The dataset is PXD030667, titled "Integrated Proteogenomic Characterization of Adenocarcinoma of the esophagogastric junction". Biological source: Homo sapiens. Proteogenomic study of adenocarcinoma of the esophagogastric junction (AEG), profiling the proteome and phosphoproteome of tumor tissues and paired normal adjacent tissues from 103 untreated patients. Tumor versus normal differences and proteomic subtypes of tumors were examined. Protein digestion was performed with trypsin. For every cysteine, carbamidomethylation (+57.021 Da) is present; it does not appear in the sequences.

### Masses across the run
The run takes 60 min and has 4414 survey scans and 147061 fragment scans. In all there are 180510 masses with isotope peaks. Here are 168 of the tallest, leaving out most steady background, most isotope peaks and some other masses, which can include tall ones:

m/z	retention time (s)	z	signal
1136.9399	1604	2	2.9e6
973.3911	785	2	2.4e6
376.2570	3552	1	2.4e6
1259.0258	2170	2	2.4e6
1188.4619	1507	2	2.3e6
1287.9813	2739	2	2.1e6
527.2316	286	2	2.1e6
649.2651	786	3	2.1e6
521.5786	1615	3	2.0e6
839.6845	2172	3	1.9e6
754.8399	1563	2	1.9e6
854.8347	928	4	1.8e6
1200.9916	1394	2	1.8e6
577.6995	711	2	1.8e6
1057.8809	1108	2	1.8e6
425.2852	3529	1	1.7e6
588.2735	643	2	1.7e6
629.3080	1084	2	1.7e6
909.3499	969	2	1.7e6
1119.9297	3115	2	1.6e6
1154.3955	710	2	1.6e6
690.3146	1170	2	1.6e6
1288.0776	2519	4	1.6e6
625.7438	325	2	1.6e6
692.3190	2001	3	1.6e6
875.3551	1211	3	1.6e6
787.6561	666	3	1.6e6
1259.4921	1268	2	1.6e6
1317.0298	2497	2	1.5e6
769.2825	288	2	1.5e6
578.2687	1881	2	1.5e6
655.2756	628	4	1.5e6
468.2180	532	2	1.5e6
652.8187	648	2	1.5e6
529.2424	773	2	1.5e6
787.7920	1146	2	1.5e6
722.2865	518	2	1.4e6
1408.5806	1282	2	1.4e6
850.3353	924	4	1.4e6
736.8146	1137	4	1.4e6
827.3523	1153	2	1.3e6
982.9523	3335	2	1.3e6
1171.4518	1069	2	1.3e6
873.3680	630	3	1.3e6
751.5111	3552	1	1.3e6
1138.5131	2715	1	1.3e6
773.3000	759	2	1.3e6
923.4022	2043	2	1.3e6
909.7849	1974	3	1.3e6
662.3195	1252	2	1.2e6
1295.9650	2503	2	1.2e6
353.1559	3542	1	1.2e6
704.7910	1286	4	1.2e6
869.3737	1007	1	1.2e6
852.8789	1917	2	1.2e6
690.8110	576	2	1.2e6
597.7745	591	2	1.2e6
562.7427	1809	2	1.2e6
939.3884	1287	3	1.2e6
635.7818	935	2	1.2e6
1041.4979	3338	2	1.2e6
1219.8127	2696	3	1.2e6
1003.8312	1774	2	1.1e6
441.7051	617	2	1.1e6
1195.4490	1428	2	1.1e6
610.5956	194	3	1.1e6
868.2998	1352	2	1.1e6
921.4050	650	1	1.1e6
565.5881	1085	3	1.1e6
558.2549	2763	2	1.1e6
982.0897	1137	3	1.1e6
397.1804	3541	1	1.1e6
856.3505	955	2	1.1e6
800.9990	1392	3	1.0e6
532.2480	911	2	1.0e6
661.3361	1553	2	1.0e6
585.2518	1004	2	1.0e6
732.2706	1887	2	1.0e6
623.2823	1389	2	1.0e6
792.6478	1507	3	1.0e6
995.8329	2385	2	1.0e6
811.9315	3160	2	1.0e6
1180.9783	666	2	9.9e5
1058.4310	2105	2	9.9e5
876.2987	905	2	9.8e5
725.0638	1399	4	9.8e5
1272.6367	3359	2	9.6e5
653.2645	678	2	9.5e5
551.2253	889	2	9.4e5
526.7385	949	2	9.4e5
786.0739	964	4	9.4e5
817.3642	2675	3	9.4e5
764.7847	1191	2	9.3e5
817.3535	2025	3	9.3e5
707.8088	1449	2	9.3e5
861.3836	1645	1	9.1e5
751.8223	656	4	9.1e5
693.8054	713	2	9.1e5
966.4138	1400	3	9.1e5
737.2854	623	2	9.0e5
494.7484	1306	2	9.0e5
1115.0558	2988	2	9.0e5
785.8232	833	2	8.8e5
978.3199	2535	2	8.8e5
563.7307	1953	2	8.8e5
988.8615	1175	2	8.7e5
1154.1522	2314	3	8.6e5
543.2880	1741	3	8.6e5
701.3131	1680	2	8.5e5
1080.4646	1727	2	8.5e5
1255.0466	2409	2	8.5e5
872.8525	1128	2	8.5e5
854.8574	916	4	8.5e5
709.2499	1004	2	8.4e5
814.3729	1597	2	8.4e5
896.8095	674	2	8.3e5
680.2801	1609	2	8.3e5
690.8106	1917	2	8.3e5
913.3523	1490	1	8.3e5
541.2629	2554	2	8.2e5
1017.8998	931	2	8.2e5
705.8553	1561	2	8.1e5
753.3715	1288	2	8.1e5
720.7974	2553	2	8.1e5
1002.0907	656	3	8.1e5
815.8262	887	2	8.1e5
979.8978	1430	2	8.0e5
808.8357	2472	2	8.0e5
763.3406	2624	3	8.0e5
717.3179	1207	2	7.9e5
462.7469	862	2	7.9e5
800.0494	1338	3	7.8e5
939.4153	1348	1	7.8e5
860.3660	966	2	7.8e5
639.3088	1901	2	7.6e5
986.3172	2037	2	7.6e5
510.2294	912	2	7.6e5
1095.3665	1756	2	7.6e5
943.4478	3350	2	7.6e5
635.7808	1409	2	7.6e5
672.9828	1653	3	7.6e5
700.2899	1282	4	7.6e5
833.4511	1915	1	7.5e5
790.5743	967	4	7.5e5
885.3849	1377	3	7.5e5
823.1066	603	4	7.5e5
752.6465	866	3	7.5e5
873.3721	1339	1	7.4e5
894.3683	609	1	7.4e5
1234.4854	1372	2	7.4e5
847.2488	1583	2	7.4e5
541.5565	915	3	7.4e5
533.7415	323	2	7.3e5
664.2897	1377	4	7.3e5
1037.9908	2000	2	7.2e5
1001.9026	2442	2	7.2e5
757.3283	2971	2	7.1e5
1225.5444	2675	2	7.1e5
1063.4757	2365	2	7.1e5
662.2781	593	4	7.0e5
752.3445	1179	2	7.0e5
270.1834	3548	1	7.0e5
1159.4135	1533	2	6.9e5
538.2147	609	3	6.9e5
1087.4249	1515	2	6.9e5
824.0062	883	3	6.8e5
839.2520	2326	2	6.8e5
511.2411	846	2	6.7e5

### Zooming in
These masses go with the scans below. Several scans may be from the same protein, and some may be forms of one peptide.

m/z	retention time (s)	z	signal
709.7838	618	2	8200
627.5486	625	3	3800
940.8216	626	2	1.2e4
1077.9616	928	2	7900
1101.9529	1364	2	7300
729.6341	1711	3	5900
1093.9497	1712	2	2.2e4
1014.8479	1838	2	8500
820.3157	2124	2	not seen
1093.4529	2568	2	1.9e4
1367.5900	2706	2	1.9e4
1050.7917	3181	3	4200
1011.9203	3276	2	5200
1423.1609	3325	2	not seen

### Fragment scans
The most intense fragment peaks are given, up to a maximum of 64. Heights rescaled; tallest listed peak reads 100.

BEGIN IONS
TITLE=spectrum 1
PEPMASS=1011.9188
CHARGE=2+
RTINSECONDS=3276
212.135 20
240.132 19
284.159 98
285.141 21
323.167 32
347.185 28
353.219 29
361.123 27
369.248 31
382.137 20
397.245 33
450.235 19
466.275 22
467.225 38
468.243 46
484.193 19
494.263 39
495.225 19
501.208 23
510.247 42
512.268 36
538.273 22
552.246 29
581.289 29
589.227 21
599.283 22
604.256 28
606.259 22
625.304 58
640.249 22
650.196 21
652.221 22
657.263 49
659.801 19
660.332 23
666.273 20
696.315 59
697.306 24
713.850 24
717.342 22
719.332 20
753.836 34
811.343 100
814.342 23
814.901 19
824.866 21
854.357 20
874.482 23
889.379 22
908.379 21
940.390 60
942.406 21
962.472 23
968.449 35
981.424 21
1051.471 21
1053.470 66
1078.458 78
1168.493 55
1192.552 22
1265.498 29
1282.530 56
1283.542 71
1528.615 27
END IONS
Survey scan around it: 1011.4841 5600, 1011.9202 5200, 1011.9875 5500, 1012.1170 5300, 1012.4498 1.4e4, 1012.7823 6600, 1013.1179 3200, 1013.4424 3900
Possible identities:
1. TS(ph)LIDMNDIEDDAYAEK (favoured)
2. T(ph)SLIDMNDIEDDAYAEK (outside chance)
Interpreted peaks, assuming the first: 347.185 y(3), 510.247 y(4), 581.289 y(5), 696.315 y(6), 811.343 y(7), 940.390 y(8), 1053.470 y(9), 1168.493 y(10), 1282.530 y(11), 1528.615 y(13), 382.137 b(3), 495.225 b(4), 1265.498 y(11)-NH3, 284.159 b(3)-H3PO4, 397.245 b(4)-H3PO4, 512.268 b(5)-H3PO4, 467.225 a(4), 1283.542 y(11) isotope

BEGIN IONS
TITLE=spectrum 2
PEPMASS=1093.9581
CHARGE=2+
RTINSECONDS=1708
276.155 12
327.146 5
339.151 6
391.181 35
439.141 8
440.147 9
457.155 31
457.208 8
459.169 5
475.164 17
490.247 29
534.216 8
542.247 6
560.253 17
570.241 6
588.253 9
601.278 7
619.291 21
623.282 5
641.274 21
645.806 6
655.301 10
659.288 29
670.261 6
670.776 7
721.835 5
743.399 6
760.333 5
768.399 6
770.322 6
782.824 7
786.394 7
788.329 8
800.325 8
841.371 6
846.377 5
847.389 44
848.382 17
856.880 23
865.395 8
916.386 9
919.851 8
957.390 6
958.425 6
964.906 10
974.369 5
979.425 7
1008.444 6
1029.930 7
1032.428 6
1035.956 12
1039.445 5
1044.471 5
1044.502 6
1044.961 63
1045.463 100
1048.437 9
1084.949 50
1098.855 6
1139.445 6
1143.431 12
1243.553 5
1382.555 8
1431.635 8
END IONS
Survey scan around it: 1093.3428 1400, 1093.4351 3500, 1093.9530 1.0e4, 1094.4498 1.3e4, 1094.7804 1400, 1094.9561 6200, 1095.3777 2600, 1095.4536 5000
Possible identities:
1. EETDIAEQKS(ph)EPMEVDEK (secure)
Interpreted peaks: 276.155 y(2), 391.181 y(3), 490.247 y(4), 619.291 y(5), 847.389 y(7), 1143.431 y(9), 800.325 y(13)++, 856.880 y(14)++, 964.906 y(16)++, 475.164 b(4), 588.253 b(5), 659.288 b(6), 788.329 b(7), 916.386 b(8), 1044.471 b(9), 670.776 b(11)++, 601.278 y(5)-H2O, 958.425 y(8)-H2O, 1045.463 y(9)-H3PO4, 1382.555 y(11)-NH3, 865.395 y(15)-H3PO4++, 457.155 b(4)-H2O, 570.241 b(5)-H2O, 641.274 b(6)-H2O, 770.322 b(7)-H2O, 560.253 a(5), 760.333 a(7), 1044.961 p-H3PO4++, 1084.949 p-H2O++, 457.208 internal-PMEV

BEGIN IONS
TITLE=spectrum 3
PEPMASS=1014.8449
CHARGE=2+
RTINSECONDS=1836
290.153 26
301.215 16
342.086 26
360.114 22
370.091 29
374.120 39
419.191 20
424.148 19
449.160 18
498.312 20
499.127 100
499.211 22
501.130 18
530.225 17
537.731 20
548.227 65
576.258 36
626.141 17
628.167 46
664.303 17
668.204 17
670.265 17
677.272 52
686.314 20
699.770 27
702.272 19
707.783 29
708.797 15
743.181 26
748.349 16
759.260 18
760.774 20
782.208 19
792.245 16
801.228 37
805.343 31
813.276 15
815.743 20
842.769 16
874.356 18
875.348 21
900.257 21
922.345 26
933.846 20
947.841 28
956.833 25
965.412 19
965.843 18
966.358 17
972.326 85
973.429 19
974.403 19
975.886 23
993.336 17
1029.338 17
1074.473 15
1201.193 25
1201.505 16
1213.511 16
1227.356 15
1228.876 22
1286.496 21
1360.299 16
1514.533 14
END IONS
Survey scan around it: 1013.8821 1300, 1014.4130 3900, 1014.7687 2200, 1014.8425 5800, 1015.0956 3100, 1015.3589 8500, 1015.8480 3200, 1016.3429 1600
Possible identities: unknown

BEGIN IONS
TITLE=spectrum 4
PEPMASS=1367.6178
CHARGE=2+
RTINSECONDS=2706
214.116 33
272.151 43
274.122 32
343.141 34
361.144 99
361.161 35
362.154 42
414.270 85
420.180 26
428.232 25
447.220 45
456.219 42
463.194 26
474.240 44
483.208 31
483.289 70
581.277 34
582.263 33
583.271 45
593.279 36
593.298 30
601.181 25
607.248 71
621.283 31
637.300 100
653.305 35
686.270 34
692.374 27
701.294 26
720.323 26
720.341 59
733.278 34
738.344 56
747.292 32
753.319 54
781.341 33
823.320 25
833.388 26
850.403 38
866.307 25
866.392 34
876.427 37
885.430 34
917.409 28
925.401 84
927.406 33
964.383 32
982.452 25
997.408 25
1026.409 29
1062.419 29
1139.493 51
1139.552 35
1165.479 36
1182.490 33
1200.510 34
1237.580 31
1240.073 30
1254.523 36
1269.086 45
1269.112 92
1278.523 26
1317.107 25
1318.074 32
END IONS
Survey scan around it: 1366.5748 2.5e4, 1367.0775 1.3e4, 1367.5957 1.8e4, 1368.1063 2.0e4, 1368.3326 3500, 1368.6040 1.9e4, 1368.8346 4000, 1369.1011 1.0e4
Possible identities:
1. ICSIYTQSGENSLVQEGSEAS(ph)PIGK (secure)
Interpreted peaks: 414.270 y(4), 581.277 y(5), 781.341 y(7), 925.401 y(9), 1182.490 y(11), 274.122 b(2), 361.161 b(3), 474.240 b(4), 637.300 b(5), 738.344 b(6), 866.392 b(7), 1139.493 b(10), 483.289 y(5)-H3PO4, 1165.479 y(11)-NH3, 343.141 b(3)-H2O, 456.219 b(4)-H2O, 720.341 b(6)-H2O

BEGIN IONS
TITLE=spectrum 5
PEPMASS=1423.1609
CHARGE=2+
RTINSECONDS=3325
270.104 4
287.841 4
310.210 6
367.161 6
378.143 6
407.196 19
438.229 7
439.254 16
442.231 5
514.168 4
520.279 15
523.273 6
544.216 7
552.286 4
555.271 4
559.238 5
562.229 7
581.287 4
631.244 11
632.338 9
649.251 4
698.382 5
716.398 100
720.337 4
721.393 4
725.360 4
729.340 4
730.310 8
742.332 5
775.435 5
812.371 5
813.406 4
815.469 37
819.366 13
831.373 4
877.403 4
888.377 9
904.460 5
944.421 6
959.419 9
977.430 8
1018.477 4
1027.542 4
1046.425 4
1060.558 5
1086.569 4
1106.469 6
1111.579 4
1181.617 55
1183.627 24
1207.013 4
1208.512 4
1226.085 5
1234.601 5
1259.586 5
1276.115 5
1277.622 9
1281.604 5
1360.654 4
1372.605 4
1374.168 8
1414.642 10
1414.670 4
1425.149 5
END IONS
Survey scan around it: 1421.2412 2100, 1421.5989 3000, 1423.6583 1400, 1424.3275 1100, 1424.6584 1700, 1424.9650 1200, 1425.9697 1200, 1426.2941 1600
Possible identities:
1. VPT(ph)PSSVASAETNSQQPGPDVPVLEMK (secure)
Interpreted peaks: 407.196 y(3), 520.279 y(4), 716.398 y(6), 815.469 y(7), 1027.542 y(9), 1181.617 y(11), 1234.601 y(24)++, 378.143 b(3), 562.229 b(5), 649.251 b(6), 819.366 b(8), 977.430 b(10), 1106.469 b(11), 698.382 y(6)-H2O, 1226.085 y(24)-NH3++, 1276.115 y(25)-H3PO4++, 544.216 b(5)-H2O, 631.244 b(6)-H2O, 730.310 b(7)-H2O, 721.393 b(8)-H3PO4, 888.377 b(9)-H2O, 959.419 b(10)-H2O, 1374.168 p-H3PO4++, 1414.670 p-NH3++, 310.210 internal-PVL, 367.161 internal-PGPD, 439.254 internal-PVLE, 442.231 internal-PSSVA

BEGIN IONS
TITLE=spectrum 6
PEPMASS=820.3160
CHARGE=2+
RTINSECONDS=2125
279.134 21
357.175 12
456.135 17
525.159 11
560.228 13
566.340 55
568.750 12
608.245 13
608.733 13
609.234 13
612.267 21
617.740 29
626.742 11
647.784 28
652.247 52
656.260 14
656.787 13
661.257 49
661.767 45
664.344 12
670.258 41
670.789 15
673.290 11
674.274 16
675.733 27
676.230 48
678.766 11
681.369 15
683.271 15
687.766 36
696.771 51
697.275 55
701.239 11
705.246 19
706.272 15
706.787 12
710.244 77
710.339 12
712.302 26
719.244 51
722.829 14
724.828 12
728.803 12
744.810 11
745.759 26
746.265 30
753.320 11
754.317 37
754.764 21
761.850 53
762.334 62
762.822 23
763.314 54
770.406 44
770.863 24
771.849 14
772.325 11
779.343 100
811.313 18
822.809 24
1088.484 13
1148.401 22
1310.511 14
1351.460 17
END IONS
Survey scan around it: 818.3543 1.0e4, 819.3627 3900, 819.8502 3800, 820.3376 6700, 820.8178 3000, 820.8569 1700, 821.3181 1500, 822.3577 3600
Possible identities:
1. LRNS(ph)LDS(ph)SDSDSAL (uncertain)
2. LRNS(ph)LDSS(ph)DSDSAL (uncertain)
Interpreted peaks, assuming the first: 779.343 b(6), 1148.401 b(9), 675.733 b(11)++, 719.244 b(12)++, 754.764 b(13)++, 763.314 y(8)-H3PO4, 566.340 b(5)-H3PO4, 681.369 b(6)-H3PO4, 626.742 b(11)-H3PO4++, 670.258 b(12)-H3PO4++, 710.244 b(12)-H2O++, 745.759 b(13)-H2O++, 811.313 p-H2O++, 746.265 b(13)-H2O++ isotope

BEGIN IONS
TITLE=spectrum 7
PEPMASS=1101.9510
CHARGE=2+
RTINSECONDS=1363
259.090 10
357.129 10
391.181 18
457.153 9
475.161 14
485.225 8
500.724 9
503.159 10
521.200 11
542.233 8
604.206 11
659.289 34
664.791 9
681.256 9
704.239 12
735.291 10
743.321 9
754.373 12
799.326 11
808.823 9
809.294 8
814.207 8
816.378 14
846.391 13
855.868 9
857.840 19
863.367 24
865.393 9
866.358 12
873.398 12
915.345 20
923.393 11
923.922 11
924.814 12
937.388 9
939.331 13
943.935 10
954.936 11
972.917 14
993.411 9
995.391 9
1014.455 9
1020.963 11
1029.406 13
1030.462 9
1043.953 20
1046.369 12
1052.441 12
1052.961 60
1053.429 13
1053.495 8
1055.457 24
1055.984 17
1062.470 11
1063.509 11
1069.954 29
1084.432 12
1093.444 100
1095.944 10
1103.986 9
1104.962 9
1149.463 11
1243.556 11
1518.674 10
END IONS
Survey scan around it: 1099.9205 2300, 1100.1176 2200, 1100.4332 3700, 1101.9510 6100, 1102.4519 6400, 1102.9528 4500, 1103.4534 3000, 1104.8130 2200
Relative to scan 2, the neutral mass is about 15.99 Da heavier. The peaks in common include that scan's b(4), b(6) and y(3). Shifted by that mass, divided by the ion's charge: that scan's y(7) to 863.367, y(16)++ to 972.917.
Possible identities:
1. EETDIAEQKS(ph)EPM(ox)EVDEK (probable)
Interpreted peaks: 391.181 y(3), 863.367 y(7), 972.917 y(16)++, 259.090 b(2), 475.161 b(4), 659.289 b(6), 799.326 y(13)-H2O++, 855.868 y(14)-H2O++, 873.398 y(15)-H3PO4++, 923.922 y(16)-H3PO4++, 457.153 b(4)-H2O, 1052.961 p-H3PO4++, 1069.954 p-CH4SO++, 1093.444 p-NH3++

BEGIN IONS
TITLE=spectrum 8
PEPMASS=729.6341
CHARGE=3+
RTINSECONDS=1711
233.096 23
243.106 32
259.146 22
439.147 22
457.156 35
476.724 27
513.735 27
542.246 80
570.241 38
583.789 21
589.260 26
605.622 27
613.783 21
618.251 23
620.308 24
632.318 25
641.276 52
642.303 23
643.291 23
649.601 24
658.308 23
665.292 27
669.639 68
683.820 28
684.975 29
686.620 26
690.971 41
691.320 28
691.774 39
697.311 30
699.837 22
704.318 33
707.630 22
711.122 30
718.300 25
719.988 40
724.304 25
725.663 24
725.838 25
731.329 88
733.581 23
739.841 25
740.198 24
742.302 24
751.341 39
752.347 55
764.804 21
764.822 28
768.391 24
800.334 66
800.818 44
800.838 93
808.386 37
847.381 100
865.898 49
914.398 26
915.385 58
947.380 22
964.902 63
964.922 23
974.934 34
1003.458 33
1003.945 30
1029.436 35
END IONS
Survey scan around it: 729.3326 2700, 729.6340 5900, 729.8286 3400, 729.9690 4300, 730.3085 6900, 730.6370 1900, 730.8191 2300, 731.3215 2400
Same neutral mass as scan 2, in a different charge state and at about the same time. Shared peaks include that scan's y(7), y(13)++ and y(16)++.
Possible identities:
1. EETDIAEQKS(ph)EPMEVDEK (probable)
Interpreted peaks: 847.381 y(7), 764.822 y(12)++, 800.334 y(13)++, 914.398 y(15)++, 964.922 y(16)++, 1029.436 y(17)++, 691.774 y(11)-NH3++, 751.341 y(13)-H3PO4++, 457.156 b(4)-H2O, 570.241 b(5)-H2O, 641.276 b(6)-H2O, 513.735 b(9)-H2O++, 947.380 b(16)-H2O++, 800.838 y(13)++ isotope

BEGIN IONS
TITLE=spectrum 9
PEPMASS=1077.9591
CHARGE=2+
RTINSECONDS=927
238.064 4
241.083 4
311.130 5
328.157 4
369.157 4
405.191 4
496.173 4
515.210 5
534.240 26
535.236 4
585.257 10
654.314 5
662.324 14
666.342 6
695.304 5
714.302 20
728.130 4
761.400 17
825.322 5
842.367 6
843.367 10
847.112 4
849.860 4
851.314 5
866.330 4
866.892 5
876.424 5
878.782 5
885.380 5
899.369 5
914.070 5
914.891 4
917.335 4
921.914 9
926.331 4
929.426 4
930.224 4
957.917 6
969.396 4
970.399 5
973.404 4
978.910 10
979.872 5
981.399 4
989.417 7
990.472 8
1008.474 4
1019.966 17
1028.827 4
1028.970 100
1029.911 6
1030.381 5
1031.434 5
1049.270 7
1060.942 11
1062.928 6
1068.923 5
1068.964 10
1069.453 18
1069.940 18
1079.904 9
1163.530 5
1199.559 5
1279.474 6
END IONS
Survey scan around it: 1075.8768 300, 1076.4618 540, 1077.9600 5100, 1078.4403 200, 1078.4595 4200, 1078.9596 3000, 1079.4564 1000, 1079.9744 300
Possible identities:
1. AQQQEEQGS(ph)VNDVKEEEK (secure)
Interpreted peaks: 405.191 y(3), 534.240 y(4), 662.324 y(5), 761.400 y(6), 876.424 y(7), 990.472 y(8), 328.157 b(3), 585.257 b(5), 714.302 b(6), 842.367 b(7), 899.369 b(8), 1279.474 b(11), 929.426 y(16)-H3PO4++, 969.396 y(16)-H2O++, 311.130 b(3)-NH3, 825.322 b(7)-NH3, 1028.970 p-H3PO4++, 1068.964 p-H2O++, 1069.453 p-NH3++

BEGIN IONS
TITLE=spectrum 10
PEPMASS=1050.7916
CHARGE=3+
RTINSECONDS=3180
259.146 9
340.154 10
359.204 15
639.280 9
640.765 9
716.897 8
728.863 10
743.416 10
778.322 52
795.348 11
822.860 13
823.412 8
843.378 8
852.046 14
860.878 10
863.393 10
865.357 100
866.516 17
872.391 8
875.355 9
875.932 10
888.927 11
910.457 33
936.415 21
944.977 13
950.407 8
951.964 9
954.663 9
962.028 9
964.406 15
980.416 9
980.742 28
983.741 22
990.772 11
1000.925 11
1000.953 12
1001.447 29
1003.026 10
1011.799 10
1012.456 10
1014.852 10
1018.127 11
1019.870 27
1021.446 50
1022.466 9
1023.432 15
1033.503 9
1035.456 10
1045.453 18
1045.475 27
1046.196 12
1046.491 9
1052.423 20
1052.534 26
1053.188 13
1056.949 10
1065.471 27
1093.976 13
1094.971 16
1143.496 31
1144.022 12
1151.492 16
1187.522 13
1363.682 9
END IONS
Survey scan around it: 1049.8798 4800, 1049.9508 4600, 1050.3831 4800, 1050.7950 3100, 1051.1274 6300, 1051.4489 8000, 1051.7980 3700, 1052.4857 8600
Possible identities:
1. FKT(ph)QPVTFDEIQEVEEEGVSPM(ox)EEEK (favoured)
2. FKTQPVT(ph)FDEIQEVEEEGVSPM(ox)EEEK (outside chance)
Interpreted peaks, assuming the first: 778.322 y(6), 865.357 y(7), 1021.446 y(9), 936.415 b(15)++, 1000.953 b(16)++, 1065.471 b(17)++, 1093.976 b(18)++, 1143.496 b(19)++, 259.146 b(2)-NH3, 359.204 b(3)-H3PO4, 1012.456 b(8)-NH3, 863.393 b(14)-NH3++, 951.964 b(16)-H3PO4++, 1056.949 b(17)-NH3++, 1018.127 p-H3PO4+++, 1001.447 b(16)++ isotope

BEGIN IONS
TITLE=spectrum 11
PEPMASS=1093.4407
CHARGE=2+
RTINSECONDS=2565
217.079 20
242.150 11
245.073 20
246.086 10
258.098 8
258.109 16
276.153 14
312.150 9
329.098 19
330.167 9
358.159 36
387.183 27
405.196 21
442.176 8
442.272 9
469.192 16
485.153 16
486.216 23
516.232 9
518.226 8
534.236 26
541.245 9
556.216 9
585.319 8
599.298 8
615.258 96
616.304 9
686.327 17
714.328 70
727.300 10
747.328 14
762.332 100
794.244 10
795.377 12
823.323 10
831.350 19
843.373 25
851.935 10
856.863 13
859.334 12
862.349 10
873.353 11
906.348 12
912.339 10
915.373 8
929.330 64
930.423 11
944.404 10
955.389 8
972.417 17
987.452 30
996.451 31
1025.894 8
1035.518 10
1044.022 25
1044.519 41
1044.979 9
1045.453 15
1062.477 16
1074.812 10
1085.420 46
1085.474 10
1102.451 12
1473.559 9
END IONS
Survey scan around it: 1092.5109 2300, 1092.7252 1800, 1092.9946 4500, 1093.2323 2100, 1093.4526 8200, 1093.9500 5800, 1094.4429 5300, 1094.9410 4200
Possible identities:
1. DEIQEVEEEGVS(ph)PMEEEK (secure)
Interpreted peaks: 276.153 y(2), 405.196 y(3), 534.236 y(4), 762.332 y(6), 929.330 y(7), 1085.420 y(9), 245.073 b(2), 358.159 b(3), 486.216 b(4), 615.258 b(5), 714.328 b(6), 843.373 b(7), 972.417 b(8), 387.183 y(3)-H2O, 516.232 y(4)-H2O, 831.350 y(7)-H3PO4, 930.423 y(8)-H3PO4, 987.452 y(9)-H3PO4, 906.348 y(15)-NH3++, 469.192 b(4)-NH3, 955.389 b(8)-NH3, 217.079 a(2), 330.167 a(3), 686.327 a(6), 242.150 internal-IQ, 258.109 internal-QE

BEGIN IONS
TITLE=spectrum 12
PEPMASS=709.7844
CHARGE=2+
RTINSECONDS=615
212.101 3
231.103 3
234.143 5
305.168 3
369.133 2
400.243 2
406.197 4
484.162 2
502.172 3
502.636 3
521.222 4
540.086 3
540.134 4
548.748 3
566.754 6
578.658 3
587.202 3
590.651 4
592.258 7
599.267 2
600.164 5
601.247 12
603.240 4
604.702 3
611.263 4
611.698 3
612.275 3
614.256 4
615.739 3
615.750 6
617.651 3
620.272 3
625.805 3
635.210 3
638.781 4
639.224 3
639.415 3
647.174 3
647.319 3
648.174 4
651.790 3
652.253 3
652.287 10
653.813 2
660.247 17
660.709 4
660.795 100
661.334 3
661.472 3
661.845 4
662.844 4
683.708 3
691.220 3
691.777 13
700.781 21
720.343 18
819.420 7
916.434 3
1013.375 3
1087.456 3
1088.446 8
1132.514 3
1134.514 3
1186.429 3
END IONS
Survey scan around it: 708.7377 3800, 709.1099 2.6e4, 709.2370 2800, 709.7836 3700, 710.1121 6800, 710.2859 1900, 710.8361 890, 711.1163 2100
Possible identities:
1. STES(ph)DVKADGDSK (secure)
Interpreted peaks: 234.143 y(2), 406.197 y(4), 521.222 y(5), 592.258 y(6), 720.343 y(7), 819.420 y(8), 615.750 y(11)++, 600.164 b(5), 1013.375 b(9), 916.434 y(9)-H2O, 1132.514 y(11)-H3PO4, 566.754 y(11)-H3PO4++, 502.172 b(5)-H3PO4, 601.247 b(6)-H3PO4, 1087.456 b(11)-H3PO4, 660.795 p-H3PO4++, 700.781 p-H2O++

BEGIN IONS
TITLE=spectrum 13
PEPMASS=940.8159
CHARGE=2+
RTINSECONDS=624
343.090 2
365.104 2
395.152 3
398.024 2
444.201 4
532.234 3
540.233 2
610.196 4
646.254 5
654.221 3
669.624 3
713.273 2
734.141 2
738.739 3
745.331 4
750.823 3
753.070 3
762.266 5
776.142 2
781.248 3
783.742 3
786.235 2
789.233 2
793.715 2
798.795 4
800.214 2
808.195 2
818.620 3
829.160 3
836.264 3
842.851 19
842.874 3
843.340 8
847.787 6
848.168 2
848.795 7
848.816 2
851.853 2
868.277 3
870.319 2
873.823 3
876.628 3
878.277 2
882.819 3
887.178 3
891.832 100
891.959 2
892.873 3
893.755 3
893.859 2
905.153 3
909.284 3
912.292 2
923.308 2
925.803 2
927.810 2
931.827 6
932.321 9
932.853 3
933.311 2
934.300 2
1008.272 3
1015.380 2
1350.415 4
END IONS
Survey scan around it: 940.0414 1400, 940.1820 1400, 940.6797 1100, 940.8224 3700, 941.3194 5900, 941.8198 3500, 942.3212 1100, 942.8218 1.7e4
Possible identities:
1. ADGDS(ph)KGS(ph)EEVDSHCK (probable)
Interpreted peaks: 444.201 y(3), 646.254 y(5), 745.331 y(6), 847.787 y(14)++, 654.221 b(6), 1350.415 b(12), 798.795 y(14)-H3PO4++, 909.284 b(9)-H3PO4, 891.832 p-H3PO4++, 931.827 p-H2O++, 932.321 p-NH3++

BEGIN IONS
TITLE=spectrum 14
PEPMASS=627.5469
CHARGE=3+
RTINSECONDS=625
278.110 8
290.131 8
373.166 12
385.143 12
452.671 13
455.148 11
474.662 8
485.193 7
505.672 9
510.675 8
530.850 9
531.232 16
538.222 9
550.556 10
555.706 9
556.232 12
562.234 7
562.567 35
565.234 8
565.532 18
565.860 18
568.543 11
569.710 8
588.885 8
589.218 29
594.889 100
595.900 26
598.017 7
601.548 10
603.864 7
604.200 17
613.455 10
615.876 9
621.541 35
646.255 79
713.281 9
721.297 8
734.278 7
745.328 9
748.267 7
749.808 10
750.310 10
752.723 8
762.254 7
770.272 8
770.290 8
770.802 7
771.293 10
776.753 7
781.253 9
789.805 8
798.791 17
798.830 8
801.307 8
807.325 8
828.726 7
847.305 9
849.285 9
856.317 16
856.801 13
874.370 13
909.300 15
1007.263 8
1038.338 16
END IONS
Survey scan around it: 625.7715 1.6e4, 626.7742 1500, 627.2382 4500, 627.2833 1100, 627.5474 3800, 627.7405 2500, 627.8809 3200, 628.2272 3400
Possible identities:
1. ADGDS(ph)KGS(ph)EEVDSHCK (secure)
Interpreted peaks: 531.232 y(4), 646.255 y(5), 745.328 y(6), 373.166 y(6)++, 874.370 y(7), 1007.263 b(9), 565.234 y(10)-H3PO4++, 770.290 y(13)-H3PO4++, 798.791 y(14)-H3PO4++, 856.317 y(15)-H3PO4++, 556.232 b(6)-H3PO4, 909.300 b(9)-H3PO4, 455.148 b(9)-H3PO4++, 1038.338 b(10)-H3PO4, 594.889 p-H3PO4+++, 621.541 p-H2O+++

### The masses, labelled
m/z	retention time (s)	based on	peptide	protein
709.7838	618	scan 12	STES(ph)DVKADGDSK	LAS1L
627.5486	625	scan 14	ADGDS(ph)KGS(ph)EEVDSHCK	LAS1L
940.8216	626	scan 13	ADGDS(ph)KGS(ph)EEVDSHCK	LAS1L
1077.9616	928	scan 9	AQQQEEQGS(ph)VNDVKEEEK	LAS1L
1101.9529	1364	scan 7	EETDIAEQKS(ph)EPM(ox)EVDEK	CREBBP
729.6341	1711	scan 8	EETDIAEQKS(ph)EPMEVDEK	CREBBP
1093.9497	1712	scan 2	EETDIAEQKS(ph)EPMEVDEK	CREBBP
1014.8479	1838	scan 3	not assigned	-
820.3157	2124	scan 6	LRNS(ph)LDS(ph)SDSDSAL (site uncertain)	C11orf96
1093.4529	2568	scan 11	DEIQEVEEEGVS(ph)PMEEEK	C11orf96
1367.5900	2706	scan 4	ICSIYTQSGENSLVQEGSEAS(ph)PIGK	LAS1L
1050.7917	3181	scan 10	FKT(ph)QPVTFDEIQEVEEEGVSPM(ox)EEEK (site uncertain)	C11orf96
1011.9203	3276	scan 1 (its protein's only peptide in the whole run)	TS(ph)LIDMNDIEDDAYAEK (site uncertain)	FBXL4 (rests on one peptide)
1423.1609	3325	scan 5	VPT(ph)PSSVASAETNSQQPGPDVPVLEMK	CREBBP

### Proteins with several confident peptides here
- Scans 2, 5, 7 and 8: 2 peptides of CREB-binding protein (CREBBP, Q92793). These scans cover residues 972-998 and 1034-1051 of its 2442 residues.
- Scans 4, 9, 12, 13 and 14: 4 peptides of Ribosomal biogenesis protein LAS1L (LAS1L, Q9Y4W2). These scans cover residues 235-257, 503-527 and 552-569 of its 734 residues.
- Scans 6, 10 and 11: 3 peptides of Uncharacterized protein C11orf96 (C11orf96, Q7Z7L8). These scans cover residues 53-78 and 109-122 of its 122 residues.